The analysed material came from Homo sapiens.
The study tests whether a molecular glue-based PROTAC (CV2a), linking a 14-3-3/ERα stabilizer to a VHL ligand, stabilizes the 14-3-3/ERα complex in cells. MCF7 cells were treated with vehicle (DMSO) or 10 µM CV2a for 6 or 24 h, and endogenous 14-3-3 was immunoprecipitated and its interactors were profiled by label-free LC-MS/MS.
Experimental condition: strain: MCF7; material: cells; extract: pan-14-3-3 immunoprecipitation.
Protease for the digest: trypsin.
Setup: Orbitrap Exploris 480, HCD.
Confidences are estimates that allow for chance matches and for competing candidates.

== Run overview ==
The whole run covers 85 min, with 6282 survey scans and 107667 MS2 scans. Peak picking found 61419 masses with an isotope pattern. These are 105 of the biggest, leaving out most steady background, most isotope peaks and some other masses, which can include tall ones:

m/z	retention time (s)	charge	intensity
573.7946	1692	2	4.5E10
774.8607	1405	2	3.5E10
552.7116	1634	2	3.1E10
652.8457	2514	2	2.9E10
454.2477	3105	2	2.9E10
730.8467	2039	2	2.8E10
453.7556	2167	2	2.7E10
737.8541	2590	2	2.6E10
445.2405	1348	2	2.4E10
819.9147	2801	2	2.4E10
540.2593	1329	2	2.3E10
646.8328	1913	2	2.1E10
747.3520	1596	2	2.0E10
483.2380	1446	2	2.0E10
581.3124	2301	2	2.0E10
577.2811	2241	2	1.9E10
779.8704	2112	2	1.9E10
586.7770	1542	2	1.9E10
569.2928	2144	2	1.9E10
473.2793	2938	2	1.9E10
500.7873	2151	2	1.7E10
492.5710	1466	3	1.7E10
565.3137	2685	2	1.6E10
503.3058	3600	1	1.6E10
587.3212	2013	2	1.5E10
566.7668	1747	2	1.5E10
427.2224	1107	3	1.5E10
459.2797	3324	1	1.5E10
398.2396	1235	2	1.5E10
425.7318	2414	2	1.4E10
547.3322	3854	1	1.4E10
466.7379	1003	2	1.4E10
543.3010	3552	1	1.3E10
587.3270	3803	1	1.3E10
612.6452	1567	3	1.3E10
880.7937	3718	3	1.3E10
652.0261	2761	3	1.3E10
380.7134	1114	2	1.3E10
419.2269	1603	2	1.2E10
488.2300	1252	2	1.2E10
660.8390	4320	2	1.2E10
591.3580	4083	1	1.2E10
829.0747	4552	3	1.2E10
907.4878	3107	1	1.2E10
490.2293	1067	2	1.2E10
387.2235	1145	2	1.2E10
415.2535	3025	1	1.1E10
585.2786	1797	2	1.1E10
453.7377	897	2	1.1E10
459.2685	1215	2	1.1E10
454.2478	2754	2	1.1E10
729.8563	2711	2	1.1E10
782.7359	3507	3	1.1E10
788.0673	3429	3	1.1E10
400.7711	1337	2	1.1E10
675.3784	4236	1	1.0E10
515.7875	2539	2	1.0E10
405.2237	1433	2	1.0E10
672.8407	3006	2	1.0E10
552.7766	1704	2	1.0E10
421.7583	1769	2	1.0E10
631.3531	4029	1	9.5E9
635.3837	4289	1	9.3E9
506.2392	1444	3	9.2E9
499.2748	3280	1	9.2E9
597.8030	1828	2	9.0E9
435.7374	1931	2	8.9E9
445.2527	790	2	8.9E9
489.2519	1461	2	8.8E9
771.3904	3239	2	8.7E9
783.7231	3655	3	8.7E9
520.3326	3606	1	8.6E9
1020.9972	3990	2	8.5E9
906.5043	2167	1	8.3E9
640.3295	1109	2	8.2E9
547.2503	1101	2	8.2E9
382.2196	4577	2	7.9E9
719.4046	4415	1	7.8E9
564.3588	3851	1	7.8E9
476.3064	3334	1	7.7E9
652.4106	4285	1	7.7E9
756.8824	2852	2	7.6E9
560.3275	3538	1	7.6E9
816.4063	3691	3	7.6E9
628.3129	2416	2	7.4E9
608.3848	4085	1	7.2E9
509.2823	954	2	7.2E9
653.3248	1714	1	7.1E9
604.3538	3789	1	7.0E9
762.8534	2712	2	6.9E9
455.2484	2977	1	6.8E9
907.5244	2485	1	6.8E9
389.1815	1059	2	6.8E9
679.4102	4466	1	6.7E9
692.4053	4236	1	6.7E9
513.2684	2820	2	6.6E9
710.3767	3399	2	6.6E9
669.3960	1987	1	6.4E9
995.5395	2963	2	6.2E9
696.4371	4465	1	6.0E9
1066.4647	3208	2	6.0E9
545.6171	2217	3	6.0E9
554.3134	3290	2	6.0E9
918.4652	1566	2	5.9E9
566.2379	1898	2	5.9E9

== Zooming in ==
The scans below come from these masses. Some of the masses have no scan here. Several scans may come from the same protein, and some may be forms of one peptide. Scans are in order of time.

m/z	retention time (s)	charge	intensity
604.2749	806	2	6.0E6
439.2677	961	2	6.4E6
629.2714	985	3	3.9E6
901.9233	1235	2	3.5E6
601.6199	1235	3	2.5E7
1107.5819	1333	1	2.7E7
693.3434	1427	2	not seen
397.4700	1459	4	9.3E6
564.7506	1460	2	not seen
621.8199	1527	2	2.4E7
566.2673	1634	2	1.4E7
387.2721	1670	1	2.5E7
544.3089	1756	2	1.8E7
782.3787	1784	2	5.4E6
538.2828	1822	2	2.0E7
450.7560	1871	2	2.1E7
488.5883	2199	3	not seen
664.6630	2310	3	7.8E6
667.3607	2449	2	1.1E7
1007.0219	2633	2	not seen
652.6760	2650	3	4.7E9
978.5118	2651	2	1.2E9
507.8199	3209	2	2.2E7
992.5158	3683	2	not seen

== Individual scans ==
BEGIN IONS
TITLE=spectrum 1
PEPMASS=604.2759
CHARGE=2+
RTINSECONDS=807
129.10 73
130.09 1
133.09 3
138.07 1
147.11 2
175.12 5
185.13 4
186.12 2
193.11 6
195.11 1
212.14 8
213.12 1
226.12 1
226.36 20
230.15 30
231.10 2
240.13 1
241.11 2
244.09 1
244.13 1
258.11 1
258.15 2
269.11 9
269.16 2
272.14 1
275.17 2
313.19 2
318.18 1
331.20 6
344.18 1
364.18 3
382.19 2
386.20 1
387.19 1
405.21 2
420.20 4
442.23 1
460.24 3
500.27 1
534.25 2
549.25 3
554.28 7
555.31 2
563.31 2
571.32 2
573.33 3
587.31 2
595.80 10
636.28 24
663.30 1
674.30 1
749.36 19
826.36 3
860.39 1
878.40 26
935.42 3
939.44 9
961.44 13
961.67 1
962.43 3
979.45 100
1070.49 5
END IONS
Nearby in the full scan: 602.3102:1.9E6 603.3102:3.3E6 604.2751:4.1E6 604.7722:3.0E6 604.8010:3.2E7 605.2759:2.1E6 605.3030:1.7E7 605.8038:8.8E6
Fragment ions: y1 +K (147.11), y3 +GN (318.18), y4 +S (405.21), y5 +E (534.25), y6 +E (663.30), y7 +Y (826.36), y8 +I (939.44), y9 +M (1070.49), b2 +HM (269.11), b3 +I (382.19), b5 +YE (674.30), y1-H2O (129.10), y1-NH3 (130.09), y2-NH3 (244.13), b3-H2O (364.18), a2 (241.11)
Best hit: HMIYEESGNK (confidence 90%)
Likely interfering peptide: TKTEISEMNR/2 at m/z 604.80, with y1 (175.12), b2 (230.15), b3 (331.20), y3 (420.20), b4 (460.24), y4 (549.25), b5 (573.33), y5 (636.28), y6 (749.36), y7 (878.40), y8 (979.45)

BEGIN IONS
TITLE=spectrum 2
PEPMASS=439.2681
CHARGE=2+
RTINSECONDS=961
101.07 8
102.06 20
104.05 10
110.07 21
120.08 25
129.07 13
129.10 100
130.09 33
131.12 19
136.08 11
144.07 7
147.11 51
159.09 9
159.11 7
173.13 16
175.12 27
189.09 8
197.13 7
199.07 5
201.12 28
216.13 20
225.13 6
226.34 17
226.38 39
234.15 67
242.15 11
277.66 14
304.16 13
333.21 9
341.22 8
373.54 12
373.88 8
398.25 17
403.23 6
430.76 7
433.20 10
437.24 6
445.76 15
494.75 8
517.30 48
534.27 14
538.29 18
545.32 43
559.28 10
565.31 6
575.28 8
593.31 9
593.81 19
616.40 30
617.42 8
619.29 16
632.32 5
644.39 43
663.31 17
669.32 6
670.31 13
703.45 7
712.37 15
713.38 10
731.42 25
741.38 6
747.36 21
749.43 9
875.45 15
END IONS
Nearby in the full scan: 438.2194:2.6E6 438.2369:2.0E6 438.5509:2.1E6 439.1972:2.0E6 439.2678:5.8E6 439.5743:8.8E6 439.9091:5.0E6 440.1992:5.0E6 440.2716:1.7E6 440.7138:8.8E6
Fragment ions: y1 +K (147.11), y2 +S (234.15), y3 +V (333.21), b3 +RLQ (398.25), b4 +F (545.32), b5 +V (644.39), b6 +S (731.42), y1-H2O (129.10), y1-NH3 (130.09), y2-H2O (216.13), a5 (616.40), prec-NH3++ (430.76), Q immonium (101.07), F immonium (120.08)
Best hit: RLQFVSK (confidence 98%)

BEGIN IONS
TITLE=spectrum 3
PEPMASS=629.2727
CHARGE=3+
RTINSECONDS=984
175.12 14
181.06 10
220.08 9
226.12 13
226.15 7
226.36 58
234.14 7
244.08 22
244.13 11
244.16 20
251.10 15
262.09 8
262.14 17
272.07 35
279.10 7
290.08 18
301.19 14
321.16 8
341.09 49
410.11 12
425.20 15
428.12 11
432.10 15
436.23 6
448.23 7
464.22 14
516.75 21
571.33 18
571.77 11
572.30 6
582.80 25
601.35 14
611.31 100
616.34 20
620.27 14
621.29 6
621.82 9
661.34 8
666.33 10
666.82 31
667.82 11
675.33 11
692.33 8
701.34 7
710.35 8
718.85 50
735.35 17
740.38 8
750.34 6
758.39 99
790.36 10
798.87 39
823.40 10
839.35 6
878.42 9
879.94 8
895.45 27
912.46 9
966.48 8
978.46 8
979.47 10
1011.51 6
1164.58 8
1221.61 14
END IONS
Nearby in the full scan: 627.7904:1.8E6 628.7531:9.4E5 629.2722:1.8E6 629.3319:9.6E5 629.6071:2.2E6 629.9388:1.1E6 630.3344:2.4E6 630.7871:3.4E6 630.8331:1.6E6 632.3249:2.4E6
Fragment ions: y2 +PK (244.16), y3 +G (301.19), y6 +SC[Carbamidomethyl]L (661.34), y7 +P (758.39), y8 +H (895.45), y8++ (448.23), y9 +A (966.48), y11 +PT (1164.58), y11++ (582.80), y12 +G (1221.61), y12++ (611.31), y13++ +Q (675.33), y14++ +S (718.85), y15++ +C[Carbamidomethyl] (798.87), b2 +EC[Carbamidomethyl] (290.08), y2-H2O (226.15), y7-H2O (740.38), y8-NH3 (878.42), y13-H2O++ (666.33), y13-NH3++ (666.82), y14-NH3++ (710.35), y15-NH3++ (790.36), b2-H2O (272.07), b3-H2O (432.10), a2 (262.09)
Best hit: EC[Carbamidomethyl]C[Carbamidomethyl]SQGPTAHPSC[Carbamidomethyl]LGPK (confidence 99%)

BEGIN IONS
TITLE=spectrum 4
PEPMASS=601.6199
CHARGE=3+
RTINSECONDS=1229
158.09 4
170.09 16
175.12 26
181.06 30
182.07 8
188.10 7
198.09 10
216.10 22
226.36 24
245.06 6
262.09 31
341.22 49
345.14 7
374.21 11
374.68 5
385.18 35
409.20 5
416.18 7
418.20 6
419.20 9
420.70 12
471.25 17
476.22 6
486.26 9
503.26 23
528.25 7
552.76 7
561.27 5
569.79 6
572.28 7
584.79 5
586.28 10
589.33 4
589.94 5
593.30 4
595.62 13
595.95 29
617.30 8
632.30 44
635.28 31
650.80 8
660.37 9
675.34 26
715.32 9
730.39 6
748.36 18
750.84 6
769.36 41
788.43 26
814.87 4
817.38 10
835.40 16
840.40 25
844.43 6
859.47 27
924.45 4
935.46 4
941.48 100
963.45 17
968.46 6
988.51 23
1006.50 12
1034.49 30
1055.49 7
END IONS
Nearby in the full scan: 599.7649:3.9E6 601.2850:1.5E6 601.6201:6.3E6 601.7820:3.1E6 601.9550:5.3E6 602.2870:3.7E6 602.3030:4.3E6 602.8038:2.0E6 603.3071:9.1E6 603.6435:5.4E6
Fragment ions: y1 +R (175.12), y3 +AQ (374.21), y4 +E (503.26), y5 +E (632.30), y6 +H (769.36), y6++ (385.18), y7 +A (840.40), y7++ (420.70), y8 +Q (968.46), y9 +S (1055.49), y9++ (528.25), y10++ +L (584.79), b3 +RFD (419.20), b5 +SE (635.28), b6 +L (748.36), b6++ (374.68), b7 +S (835.40), b7++ (418.20), b8 +Q (963.45), b9 +A (1034.49), b10++ +H (586.28), b11++ +E (650.80), b12++ +E (715.32), b13++ +A (750.84), b14++ +Q (814.87), y1-NH3 (158.09), y8-NH3++ (476.22), b7-H2O (817.38), b7-H2O++ (409.20), a8 (935.46), a9 (1006.50), prec-H2O+++ (595.62), prec-NH3+++ (595.95), int(SQ-CO) (188.10), int(SQ-H2O) (198.09), int(SQ) (216.10)
Best hit: RFDSELSQAHEEAQR (confidence 99%)

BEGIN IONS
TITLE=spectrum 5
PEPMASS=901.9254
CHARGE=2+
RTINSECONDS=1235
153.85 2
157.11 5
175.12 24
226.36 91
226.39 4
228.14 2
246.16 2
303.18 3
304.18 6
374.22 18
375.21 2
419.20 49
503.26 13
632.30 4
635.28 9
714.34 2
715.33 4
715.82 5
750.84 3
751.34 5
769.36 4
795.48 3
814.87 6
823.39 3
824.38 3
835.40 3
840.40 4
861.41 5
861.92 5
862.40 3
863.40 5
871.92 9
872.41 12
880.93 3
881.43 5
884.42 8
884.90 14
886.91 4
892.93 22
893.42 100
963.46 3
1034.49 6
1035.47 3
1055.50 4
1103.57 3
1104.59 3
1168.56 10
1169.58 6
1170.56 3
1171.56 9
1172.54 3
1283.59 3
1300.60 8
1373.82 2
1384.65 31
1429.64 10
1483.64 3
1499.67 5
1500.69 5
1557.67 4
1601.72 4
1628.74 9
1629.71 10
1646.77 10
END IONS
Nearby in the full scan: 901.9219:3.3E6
Same neutral mass as scan 4, at another charge and at about the same time. The peaks in common include that scan's b14++, y1, y3, y4, y5, y6, y7 and y9.
Fragment ions: y1 +R (175.12), y2 +Q (303.18), y3 +A (374.22), y4 +E (503.26), y5 +E (632.30), y6 +H (769.36), y7 +A (840.40), y9 +SQ (1055.50), y10 +L (1168.56), y12 +SE (1384.65), y13 +D (1499.67), y14 +F (1646.77), b2 +RF (304.18), b3 +D (419.20), b5 +SE (635.28), b7 +LS (835.40), b8 +Q (963.46), b9 +A (1034.49), b10 +H (1171.56), b11 +E (1300.60), b12 +E (1429.64), b12++ (715.33), b13 +A (1500.69), b13++ (750.84), b14 +Q (1628.74), b14++ (814.87), y1-H2O (157.11), y6-H2O (751.34), y14-NH3 (1629.71), b11-NH3 (1283.59), b13-NH3 (1483.64), prec-H2O++ (892.93), prec-NH3++ (893.42)
Best hit: RFDSELSQAHEEAQR (confidence 99%)

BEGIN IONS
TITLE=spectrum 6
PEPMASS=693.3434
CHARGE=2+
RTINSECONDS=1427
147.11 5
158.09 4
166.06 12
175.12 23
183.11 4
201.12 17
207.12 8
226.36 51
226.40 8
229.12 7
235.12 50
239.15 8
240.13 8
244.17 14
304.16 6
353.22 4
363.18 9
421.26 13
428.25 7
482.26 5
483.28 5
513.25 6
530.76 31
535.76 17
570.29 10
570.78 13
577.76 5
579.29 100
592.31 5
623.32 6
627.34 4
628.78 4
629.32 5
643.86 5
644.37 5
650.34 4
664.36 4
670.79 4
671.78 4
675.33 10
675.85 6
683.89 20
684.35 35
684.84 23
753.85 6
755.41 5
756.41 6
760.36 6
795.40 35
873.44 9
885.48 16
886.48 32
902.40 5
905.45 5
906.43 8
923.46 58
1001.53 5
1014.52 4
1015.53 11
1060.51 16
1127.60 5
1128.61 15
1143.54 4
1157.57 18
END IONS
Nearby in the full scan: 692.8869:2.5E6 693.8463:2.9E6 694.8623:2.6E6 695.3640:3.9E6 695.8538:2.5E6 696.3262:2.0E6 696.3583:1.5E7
Fragment ions: y1 +R (175.12), y3 +FV (421.26), y5 +SD (623.32), y7 +TA (795.40), y8 +Q (923.46), y9 +H (1060.51), y9++ (530.76), y10 +P (1157.57), y10++ (579.29), b2 +EV (229.12), y1-NH3 (158.09), y8-H2O (905.45), y8-NH3 (906.43), y10-H2O++ (570.29), y10-NH3++ (570.78), a2 (201.12), int(PH-CO) (207.12), int(PH) (235.12), int(PHQ) (363.18)
Best hit: EVPHQTASDFVR (confidence 99%)

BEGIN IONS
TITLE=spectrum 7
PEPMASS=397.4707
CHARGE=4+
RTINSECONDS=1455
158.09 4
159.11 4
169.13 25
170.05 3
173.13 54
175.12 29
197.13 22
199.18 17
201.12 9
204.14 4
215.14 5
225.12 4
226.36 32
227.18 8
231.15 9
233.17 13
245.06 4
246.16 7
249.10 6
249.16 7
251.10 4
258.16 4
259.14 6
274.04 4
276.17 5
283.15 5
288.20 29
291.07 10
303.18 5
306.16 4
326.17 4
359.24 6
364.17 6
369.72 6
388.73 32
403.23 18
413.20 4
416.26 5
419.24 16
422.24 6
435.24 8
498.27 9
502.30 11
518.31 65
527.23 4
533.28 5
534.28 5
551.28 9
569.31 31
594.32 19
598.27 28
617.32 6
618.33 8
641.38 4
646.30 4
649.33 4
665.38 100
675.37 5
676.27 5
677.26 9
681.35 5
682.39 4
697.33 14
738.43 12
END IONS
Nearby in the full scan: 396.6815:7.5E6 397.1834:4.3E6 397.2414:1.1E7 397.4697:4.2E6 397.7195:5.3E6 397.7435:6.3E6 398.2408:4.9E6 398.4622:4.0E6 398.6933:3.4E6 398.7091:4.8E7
Fragment ions: y1 +R (175.12), y2 +A (246.16), y3 +I (359.24), y6 +PGQ (641.38), y7 +P (738.43), y7++ (369.72), b2 +SL (201.12), y1-NH3 (158.09), y9-NH3++ (498.27), a2 (173.13)
Best hit: SLFINHHPPGQIAR (confidence 90%)

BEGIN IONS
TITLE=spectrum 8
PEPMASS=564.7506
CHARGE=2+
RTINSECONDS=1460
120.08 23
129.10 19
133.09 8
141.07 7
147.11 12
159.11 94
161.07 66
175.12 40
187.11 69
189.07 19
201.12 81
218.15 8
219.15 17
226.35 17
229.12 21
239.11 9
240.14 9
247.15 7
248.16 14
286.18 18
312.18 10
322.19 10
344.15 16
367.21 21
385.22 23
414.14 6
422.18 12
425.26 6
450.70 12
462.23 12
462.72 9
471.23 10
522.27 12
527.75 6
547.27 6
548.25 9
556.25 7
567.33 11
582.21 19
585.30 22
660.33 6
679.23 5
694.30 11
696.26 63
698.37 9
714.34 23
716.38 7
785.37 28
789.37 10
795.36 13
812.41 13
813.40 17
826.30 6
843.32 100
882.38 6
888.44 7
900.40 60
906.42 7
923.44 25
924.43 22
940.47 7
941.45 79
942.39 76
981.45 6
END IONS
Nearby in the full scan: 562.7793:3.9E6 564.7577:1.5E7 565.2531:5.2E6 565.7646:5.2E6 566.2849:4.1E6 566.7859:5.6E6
Fragment ions: y1 +R (175.12), y4 +C[Carbamidomethyl]SC[Carbamidomethyl] (582.21), y5 +N (696.26), y6 +F (843.32), y7 +V (942.39), b2 +SV (187.11), b3 +V (286.18), y5-NH3 (679.23), y6-NH3 (826.30), a2 (159.11), F immonium (120.08)
Best hit: SVVFNC[Carbamidomethyl]SC[Carbamidomethyl]R (confidence 99%)
Likely interfering peptide: DLDAEC[Carbamidomethyl]LHR/2 at m/z 564.76, with b2 (229.12), y2 (312.18), b3 (344.15), y3 (425.26), y5 (714.34), y6 (785.37), y7 (900.40)

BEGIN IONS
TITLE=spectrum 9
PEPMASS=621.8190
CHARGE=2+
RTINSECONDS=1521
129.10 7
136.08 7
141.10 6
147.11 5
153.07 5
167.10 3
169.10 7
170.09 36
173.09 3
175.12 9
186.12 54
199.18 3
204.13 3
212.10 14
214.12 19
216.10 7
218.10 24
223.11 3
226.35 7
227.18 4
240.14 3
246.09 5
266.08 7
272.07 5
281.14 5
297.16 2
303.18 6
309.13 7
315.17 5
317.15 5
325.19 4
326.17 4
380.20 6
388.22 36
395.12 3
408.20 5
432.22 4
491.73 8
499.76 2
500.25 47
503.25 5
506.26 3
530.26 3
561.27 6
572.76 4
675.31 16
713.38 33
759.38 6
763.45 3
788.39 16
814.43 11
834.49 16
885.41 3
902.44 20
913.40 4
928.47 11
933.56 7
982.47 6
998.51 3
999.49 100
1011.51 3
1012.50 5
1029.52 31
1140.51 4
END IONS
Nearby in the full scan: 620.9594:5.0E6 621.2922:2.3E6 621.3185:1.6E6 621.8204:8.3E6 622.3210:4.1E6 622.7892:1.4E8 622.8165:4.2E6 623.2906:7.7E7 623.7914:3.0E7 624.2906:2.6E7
Fragment ions: y1 +K (147.11), y2 +G (204.13), y4 +PS (388.22), y5 +D (503.25), y7 +PI (713.38), y8 +T (814.43), y9 +N (928.47), y10 +T (1029.52), b2 +NV (214.12), b3 +T (315.17), b5 +NT (530.26), y1-H2O (129.10), y10-H2O (1011.51), y10-NH3 (1012.50), y10-H2O++ (506.26), b3-H2O (297.16), a2 (186.12), int(TNT) (317.15), int(PID) (326.17)
Best hit: NVTNTPIDPSGK (confidence 99%)

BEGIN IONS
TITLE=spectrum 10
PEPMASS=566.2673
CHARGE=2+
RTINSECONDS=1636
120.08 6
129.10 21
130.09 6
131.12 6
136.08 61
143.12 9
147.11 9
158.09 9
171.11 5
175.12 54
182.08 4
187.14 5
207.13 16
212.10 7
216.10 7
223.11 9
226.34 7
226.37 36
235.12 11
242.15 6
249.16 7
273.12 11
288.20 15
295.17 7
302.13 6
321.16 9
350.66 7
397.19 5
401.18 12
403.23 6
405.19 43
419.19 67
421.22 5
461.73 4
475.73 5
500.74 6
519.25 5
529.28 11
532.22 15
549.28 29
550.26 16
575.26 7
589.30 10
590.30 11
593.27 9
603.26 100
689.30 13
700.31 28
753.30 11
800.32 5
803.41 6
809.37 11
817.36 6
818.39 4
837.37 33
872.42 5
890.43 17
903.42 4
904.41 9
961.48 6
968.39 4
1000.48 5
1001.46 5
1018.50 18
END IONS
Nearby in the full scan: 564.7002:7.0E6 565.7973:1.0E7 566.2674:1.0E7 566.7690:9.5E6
Fragment ions: y1 +Y (182.08), y2 +I (295.17), y4 +PH (529.28), b3 +RED (401.18), b4 +M (532.22), b5 +A (603.26), b5++ (302.13), b6 +P (700.31), b6++ (350.66), b7 +H (837.37), b7++ (419.19), b8++ +I (475.73), a5 (575.26), a7 (809.37), Y immonium (136.08)
Best hit: REDMAPHIY (confidence 98%)

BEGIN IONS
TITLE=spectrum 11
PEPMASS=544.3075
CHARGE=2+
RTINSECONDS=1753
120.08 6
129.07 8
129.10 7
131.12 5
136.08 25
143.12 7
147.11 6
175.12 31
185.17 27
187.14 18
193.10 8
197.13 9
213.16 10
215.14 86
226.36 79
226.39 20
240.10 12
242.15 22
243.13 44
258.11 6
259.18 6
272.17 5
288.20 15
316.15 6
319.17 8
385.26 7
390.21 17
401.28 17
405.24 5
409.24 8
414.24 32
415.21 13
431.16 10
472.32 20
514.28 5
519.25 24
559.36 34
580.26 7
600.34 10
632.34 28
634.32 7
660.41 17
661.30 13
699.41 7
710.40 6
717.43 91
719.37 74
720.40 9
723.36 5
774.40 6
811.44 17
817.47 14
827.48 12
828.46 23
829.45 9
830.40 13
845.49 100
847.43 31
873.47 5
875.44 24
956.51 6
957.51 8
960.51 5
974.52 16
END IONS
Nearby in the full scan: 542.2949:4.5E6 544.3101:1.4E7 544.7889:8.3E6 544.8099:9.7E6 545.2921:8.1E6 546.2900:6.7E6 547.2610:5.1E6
Fragment ions: y1 +R (175.12), y2 +I (288.20), y3 +L (401.28), y4 +A (472.32), y5 +S (559.36), y6 +T (660.41), y7 +G (717.43), y8 +Q (845.49), y9 +E (974.52), b2 +LE (243.13), y7-H2O (699.41), y8-H2O (827.48), y8-NH3 (828.46), y8-H2O++ (414.24), y9-H2O (956.51), y9-NH3 (957.51), a2 (215.14), int(EQ-H2O) (240.10), int(EQ) (258.11)
Best hit: LEQGTSALIR (confidence 99%)

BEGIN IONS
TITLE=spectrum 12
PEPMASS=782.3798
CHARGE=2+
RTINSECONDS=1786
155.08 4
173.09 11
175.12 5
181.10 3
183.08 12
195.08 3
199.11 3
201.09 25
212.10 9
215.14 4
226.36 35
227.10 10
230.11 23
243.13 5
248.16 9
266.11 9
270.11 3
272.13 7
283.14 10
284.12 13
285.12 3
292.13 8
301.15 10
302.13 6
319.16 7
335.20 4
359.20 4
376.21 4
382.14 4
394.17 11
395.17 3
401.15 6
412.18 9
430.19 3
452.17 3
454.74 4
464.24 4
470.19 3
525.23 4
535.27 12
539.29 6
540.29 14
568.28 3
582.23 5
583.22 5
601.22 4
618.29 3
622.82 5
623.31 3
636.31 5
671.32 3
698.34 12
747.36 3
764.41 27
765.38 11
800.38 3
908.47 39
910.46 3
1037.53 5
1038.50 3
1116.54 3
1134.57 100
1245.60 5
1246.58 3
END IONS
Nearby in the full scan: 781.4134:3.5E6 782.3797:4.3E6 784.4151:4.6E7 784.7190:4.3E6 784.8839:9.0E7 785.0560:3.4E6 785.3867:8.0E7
Fragment ions: y2 +TK (248.16), y3 +S (335.20), y4 +E (464.24), y5 +A (535.27), y6 +Y (698.34), y8 +PI (908.47), y8++ (454.74), y9 +E (1037.53), y10 +P (1134.57), b2 +EA (201.09), b3 +T (302.13), b4 +Q (430.19), y10-H2O (1116.54), y11-NH3 (1245.60), y11-H2O++ (622.82), y11-NH3++ (623.31), b2-H2O (183.08), b3-H2O (284.12), b4-H2O (412.18), a2 (173.09), int(PE-CO) (199.11), int(TQ-H2O) (212.10), int(PE) (227.10), int(TQ) (230.11), int(ATQ-H2O) (283.14), int(ATQ) (301.15)
Best hit: EATQPEPIYAESTK (confidence 99%)

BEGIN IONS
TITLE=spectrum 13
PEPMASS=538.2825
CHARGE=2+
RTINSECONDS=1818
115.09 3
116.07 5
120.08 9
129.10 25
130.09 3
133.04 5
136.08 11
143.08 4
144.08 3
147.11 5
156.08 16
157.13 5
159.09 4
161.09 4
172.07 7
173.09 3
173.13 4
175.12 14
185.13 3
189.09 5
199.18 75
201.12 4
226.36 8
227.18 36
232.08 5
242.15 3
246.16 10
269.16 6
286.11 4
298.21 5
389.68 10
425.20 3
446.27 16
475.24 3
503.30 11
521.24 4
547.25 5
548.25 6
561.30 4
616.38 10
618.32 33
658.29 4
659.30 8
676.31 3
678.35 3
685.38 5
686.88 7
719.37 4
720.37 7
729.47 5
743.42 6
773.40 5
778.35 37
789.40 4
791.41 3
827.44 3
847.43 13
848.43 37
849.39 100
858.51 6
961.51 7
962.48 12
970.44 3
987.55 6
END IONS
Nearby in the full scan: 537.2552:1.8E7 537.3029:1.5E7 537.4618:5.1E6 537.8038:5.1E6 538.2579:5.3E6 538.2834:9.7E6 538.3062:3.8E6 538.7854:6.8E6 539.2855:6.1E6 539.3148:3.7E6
Fragment ions: y1 +R (175.12), y4 +GTL (446.27), y5 +D (561.30), y6 +G (618.32), y7 +C[Carbamidomethyl] (778.35), y7++ (389.68), y8 +A (849.39), y8++ (425.20), y9 +L (962.48), b2 +LL (227.18), b3 +A (298.21), a2 (199.18), int(LA-CO) (157.13), int(LA) (185.13), int(AC[Carbamidomethyl]) (232.08), C(cam) immonium (133.04)
Best hit: LLAC[Carbamidomethyl]GDGTLR (confidence 99%)

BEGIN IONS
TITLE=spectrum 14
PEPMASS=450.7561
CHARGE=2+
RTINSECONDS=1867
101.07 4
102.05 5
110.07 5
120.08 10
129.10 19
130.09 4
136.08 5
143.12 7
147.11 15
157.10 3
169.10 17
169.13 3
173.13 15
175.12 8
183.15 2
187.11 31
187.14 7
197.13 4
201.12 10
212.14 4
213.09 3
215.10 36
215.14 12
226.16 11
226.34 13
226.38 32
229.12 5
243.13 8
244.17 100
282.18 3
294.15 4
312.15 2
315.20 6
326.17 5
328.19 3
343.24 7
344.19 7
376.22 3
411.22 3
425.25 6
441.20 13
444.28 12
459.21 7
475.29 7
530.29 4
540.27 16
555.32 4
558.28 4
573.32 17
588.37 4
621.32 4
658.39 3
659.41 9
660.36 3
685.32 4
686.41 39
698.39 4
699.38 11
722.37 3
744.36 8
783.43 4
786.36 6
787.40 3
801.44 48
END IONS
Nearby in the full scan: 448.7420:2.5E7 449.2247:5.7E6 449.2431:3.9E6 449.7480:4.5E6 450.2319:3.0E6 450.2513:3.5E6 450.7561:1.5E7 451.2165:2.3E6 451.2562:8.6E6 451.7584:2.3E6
Fragment ions: y1 +K (147.11), y2 +P (244.17), y3 +V (343.24), y4 +T (444.28), y5 +E (573.32), y6 +L (686.41), y7 +D (801.44), b2 +VD (215.10), b3 +L (328.19), b5 +ET (558.28), y1-H2O (129.10), y1-NH3 (130.09), y2-H2O (226.16), y5-H2O (555.32), y7-H2O (783.43), b5-H2O (540.27), a2 (187.11), int(VP-CO) (169.13), int(TV-CO) (173.13), int(VP) (197.13), int(TV) (201.12), int(LE-CO) (215.14), int(DL) (229.12), int(LE) (243.13), int(LET-H2O) (326.17), int(LET) (344.19), int(DLET) (459.21), E immonium (102.05)
Best hit: VDLETVPK (confidence 99%)

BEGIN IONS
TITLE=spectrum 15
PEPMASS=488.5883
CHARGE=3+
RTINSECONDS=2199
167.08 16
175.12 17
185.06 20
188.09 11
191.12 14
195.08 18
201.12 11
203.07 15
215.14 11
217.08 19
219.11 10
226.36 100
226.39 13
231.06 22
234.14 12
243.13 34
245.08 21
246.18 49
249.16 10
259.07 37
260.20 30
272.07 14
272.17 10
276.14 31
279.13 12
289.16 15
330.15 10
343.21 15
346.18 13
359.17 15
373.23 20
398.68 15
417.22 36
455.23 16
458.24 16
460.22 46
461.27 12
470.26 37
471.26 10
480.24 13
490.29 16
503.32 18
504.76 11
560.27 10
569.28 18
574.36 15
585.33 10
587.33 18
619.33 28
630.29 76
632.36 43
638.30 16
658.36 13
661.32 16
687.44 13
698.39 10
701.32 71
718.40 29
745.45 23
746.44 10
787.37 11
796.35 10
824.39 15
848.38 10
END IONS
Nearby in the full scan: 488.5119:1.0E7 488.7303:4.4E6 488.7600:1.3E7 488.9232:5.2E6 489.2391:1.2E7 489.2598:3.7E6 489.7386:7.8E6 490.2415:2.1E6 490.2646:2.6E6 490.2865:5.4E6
Fragment ions: y1 +R (175.12), y3 +GN (346.18), y4 +A (417.22), y6 +GL (587.33), y7 +A (658.36), y10++ +LPA (470.26), b6 (638.30)
Best hit: GSGHWLPAAGLAGNR (confidence 90%)

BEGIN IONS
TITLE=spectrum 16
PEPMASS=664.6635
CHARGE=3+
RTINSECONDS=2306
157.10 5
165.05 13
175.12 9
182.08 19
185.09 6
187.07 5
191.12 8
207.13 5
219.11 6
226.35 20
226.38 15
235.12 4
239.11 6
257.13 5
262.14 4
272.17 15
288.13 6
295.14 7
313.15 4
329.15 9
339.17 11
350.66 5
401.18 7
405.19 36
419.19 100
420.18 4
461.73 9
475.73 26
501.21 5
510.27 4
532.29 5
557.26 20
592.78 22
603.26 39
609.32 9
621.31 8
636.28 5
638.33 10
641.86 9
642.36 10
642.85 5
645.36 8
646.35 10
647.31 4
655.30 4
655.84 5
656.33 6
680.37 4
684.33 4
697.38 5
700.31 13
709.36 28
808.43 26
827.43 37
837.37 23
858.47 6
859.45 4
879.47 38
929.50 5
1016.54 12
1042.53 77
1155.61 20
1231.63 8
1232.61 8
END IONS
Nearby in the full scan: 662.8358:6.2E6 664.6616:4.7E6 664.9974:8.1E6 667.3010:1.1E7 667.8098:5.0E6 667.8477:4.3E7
Relative to scan 10, the neutral mass is about 860.45 Da heavier. The peaks in common include scan 10's b3, b5, b6, b6++, b7, b7++ and b8++. Moved by the same mass: that scan's y1 to 1042.53 (y9 here), y2 to 1155.61 (y10 here).
Fragment ions: y1 +R (175.12), y4 +TAY (510.27), y5 +Q (638.33), y6 +A (709.36), y7 +V (808.43), y8 +A (879.47), y9 +Y (1042.53), y10 +I (1155.61), b3 +RED (401.18), b5 +MA (603.26), b6 +P (700.31), b6++ (350.66), b7 +H (837.37), b7++ (419.19), b8++ +I (475.73), b9++ +Y (557.26), b10++ +A (592.78), int(PH-CO) (207.13), int(PH) (235.12)
Best hit: REDMAPHIYAVAQTAYR (confidence 99%)

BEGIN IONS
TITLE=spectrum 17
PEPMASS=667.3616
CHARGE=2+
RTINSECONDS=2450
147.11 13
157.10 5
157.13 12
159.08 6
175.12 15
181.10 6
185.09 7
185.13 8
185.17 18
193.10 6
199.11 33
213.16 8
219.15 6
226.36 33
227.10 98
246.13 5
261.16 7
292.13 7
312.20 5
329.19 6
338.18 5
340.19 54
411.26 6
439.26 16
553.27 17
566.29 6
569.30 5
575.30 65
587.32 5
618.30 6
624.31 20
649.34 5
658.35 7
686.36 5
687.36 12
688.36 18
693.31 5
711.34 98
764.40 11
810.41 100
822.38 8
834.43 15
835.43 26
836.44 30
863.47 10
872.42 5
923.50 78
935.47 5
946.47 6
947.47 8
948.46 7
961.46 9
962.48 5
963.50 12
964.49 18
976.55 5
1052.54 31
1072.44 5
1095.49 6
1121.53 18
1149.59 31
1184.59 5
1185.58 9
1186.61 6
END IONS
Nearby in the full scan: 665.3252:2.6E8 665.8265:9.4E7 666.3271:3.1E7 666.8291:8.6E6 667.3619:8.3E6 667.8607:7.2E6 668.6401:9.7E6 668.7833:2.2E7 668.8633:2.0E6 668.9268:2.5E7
Fragment ions: y1 +R (175.12), y2 +Y (338.18), y4 +SQ (553.27), y5 +A (624.31), y6 +S (711.34), y7 +V (810.41), y8 +I (923.50), y9 +E (1052.54), y10 +P (1149.59), y10++ (575.30), b2 +LA (185.13), y10-H2O++ (566.29), a2 (157.13), prec-H2O++ (658.35), int(SA) (159.08), int(IV-CO) (185.17), int(PE-CO) (199.11), int(IV) (213.16), int(PE) (227.10), int(QY) (292.13), int(PEI) (340.19), int(PEIV) (439.26)
Best hit: LAPEIVSASQYR (confidence 99%)

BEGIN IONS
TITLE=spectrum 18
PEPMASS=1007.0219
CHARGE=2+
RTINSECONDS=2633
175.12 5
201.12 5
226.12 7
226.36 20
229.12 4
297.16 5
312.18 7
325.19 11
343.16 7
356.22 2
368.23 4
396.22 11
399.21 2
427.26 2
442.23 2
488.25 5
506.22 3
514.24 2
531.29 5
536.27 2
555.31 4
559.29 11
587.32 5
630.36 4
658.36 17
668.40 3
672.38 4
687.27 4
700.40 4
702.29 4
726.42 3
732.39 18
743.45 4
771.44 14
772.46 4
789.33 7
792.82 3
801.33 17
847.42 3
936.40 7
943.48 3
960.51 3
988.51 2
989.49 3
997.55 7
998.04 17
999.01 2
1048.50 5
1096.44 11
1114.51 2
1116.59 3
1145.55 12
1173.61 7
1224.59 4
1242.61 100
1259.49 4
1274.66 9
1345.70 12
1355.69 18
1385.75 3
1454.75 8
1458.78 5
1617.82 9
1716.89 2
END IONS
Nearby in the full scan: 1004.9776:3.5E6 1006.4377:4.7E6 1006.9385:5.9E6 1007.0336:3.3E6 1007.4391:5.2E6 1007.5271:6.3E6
Fragment ions: y8 (1048.50), y9 +P (1145.55), y10 +P (1242.61), y11 +L (1355.69), y12 +V (1454.75), y13 +Y (1617.82), y14 +V (1716.89), b3 +APQ (297.16), b4 +V (396.22), b5 +Y (559.29), b6 +V (658.36), b7 +L (771.44), y10-H2O (1224.59), a4 (368.23), a5 (531.29), a6 (630.36), a7 (743.45), int(PQ) (226.12), int(PQV) (325.19), int(PQVY) (488.25), int(PQVYV) (587.32), int(PQVYVL) (700.40)
Best hit: APQVYVLPPPEEEMTK[Carbamidomethyl]K (confidence 15%); APQVYVLPPPEEE[Carbamidomethyl]MTKK (confidence 5%); APQVYVLPPPEE[Carbamidomethyl]EMTKK (confidence 5%); APQVYVLPPPEEEM[Carbamidomethyl]TKK (confidence 5%)

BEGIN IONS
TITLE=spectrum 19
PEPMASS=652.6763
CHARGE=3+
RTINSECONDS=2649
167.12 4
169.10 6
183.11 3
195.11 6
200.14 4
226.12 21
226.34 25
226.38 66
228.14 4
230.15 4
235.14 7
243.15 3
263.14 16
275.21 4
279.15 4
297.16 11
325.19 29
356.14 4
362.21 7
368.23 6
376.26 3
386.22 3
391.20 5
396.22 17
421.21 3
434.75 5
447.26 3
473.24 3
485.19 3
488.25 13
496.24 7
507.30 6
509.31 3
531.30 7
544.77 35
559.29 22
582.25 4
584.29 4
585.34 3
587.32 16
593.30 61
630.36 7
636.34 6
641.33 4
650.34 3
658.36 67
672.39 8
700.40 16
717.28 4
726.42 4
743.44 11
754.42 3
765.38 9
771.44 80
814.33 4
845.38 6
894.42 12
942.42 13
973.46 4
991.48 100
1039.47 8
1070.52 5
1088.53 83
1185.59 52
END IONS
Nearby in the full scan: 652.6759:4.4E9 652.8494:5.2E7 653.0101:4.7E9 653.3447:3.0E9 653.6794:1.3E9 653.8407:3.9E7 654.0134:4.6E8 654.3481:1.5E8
Fragment ions: y2 +KK (275.21), y3 +T (376.26), y4 +M (507.30), y5 +E (636.34), y6 +E (765.38), y7 +E (894.42), y8 +P (991.48), y8++ (496.24), y9 +P (1088.53), y9++ (544.77), y10 +P (1185.59), y10++ (593.30), b2 +AP (169.10), b3 +Q (297.16), b4 +V (396.22), b5 +Y (559.29), b6 +V (658.36), b7 +L (771.44), y8-H2O (973.46), y9-H2O (1070.52), y10-H2O++ (584.29), b3-H2O (279.15), b6-NH3 (641.33), b7-NH3 (754.42), a4 (368.23), a5 (531.30), a6 (630.36), a7 (743.44), int(PP-CO) (167.12), int(PP) (195.11), int(QV-CO) (200.14), int(PQ) (226.12), int(QV) (228.14), int(TK) (230.15), int(VY-CO) (235.14), int(VY) (263.14), int(PQV) (325.19), int(PEE) (356.14), int(VYV) (362.21), int(QVY) (391.20), int(PPPE) (421.21), int(PEEE) (485.19), int(PQVY) (488.25), int(PPEEE) (582.25), int(PQVYV) (587.32), int(PQVYVL) (700.40), int(PEEEMT) (717.28)
Best hit: APQVYVLPPPEEEMTKK (confidence 98%)

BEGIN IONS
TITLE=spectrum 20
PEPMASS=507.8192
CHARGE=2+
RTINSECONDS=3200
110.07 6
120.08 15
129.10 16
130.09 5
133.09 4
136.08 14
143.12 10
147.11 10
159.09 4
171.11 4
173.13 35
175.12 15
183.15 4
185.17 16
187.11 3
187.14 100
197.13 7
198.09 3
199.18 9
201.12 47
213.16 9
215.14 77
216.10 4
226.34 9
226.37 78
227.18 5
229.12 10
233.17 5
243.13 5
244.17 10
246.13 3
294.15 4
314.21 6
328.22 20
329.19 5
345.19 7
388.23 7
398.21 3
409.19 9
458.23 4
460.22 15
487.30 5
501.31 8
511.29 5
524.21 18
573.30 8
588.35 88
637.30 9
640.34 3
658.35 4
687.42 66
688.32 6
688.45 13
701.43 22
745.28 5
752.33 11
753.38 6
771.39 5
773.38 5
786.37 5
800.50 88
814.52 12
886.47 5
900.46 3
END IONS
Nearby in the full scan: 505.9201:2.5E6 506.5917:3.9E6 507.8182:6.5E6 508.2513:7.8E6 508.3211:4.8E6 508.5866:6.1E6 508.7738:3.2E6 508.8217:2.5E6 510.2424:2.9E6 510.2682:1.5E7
Fragment ions: y1 +R (175.12), y3 +VN (388.23), y4 +L (501.31), y5 +S (588.35), y6 +V (687.42), y7 +L (800.50), b2 +TL (215.14), b3 +L (328.22), b2-H2O (197.13), a2 (187.14), int(SL-CO) (173.13), int(LV-CO) (185.17), int(VS) (187.11), int(LL-CO) (199.18), int(SL) (201.12), int(LV) (213.16), int(LL) (227.18)
Best hit: TLLVSLVNR (confidence 99%)

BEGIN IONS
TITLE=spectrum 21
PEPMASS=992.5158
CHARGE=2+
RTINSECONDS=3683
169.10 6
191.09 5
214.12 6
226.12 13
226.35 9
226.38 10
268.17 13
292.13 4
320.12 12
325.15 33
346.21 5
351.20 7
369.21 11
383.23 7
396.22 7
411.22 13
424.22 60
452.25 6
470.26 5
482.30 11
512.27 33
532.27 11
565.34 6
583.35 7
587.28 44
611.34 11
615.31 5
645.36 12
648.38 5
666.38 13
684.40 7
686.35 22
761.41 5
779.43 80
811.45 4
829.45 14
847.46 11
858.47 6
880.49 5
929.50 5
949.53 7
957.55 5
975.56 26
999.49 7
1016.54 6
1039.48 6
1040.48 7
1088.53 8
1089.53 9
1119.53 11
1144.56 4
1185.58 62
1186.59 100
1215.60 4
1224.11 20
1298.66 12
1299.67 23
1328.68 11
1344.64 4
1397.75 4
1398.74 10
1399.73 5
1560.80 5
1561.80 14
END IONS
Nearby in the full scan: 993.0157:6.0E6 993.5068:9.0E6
Fragment ions: y9 (1088.53), y10 +P (1185.58), y11 +L (1298.66), y12 +V (1397.75), y13 +Y (1560.80), b3 +[Formyl]-APQ (325.15), b4 +V (424.22), b5 +Y (587.28), b6 +V (686.35), a2 (169.10), a4 (396.22), y9 M+1 (1089.53)
Best hit: [Formyl]-APQVYVLPPPEEEMTKK (confidence 40%)

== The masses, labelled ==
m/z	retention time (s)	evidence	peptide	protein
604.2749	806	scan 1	HMIYEESGNK	MAP7D3
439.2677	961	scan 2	RLQFVSK	SIPA1L1
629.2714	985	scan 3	EC[Carbamidomethyl]C[Carbamidomethyl]SQGPTAHPSC[Carbamidomethyl]LGPK	PRAG1
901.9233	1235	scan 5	RFDSELSQAHEEAQR	MYO18A
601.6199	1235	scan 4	RFDSELSQAHEEAQR	MYO18A
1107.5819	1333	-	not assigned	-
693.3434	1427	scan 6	EVPHQTASDFVR	PRAG1
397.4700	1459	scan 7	SLFINHHPPGQIAR	CCNY
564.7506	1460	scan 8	SVVFNC[Carbamidomethyl]SC[Carbamidomethyl]R	SIPA1L1
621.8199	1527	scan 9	NVTNTPIDPSGK	SIPA1L1
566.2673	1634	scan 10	REDMAPHIY	MYO18A
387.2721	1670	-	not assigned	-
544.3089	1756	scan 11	LEQGTSALIR	MAP7D3
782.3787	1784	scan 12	EATQPEPIYAESTK	PRAG1
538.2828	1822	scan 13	LLAC[Carbamidomethyl]GDGTLR	MYO18A
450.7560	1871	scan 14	VDLETVPK	MAP7D3
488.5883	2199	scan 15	GSGHWLPAAGLAGNR	PRAG1
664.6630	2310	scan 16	REDMAPHIYAVAQTAYR	MYO18A
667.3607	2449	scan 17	LAPEIVSASQYR	PRAG1
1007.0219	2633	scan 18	APQVYVLPPPEEEMTK[Carbamidomethyl]K (only a guess)	-
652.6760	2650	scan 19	APQVYVLPPPEEEMTKK	-
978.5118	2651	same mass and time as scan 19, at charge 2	APQVYVLPPPEEEMTKK	-
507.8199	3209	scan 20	TLLVSLVNR	MYO18A
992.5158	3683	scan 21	[Formyl]-APQVYVLPPPEEEMTKK (only a guess)	-

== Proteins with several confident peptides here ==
- Scans 1, 11 and 14: 3 peptides of MAP7 domain-containing protein 3 (MAP7D3, Q8IWC1). These scans cover residues 189-198, 372-379 and 579-588 of its 876 residues.
- Scans 2, 8 and 9: 3 peptides of Signal-induced proliferation-associated 1-like protein 1 (SIPA1L1, O43166). These scans cover residues 820-831, 894-902 and 941-947 of its 1804 residues.
- Scans 3, 6, 12, 15 and 17: 5 peptides of Inactive tyrosine-protein kinase PRAG1 (PRAG1, Q86YV5). These scans cover residues 310-326, 405-418, 888-902, 1094-1105 and 1239-1250 of its 1406 residues.
- Scans 4, 5, 10, 13, 16 and 20: 5 peptides of Unconventional myosin-XVIIIa (MYO18A, Q92614). These scans cover residues 467-483, 601-610, 765-773 and 1462-1476 of its 2054 residues.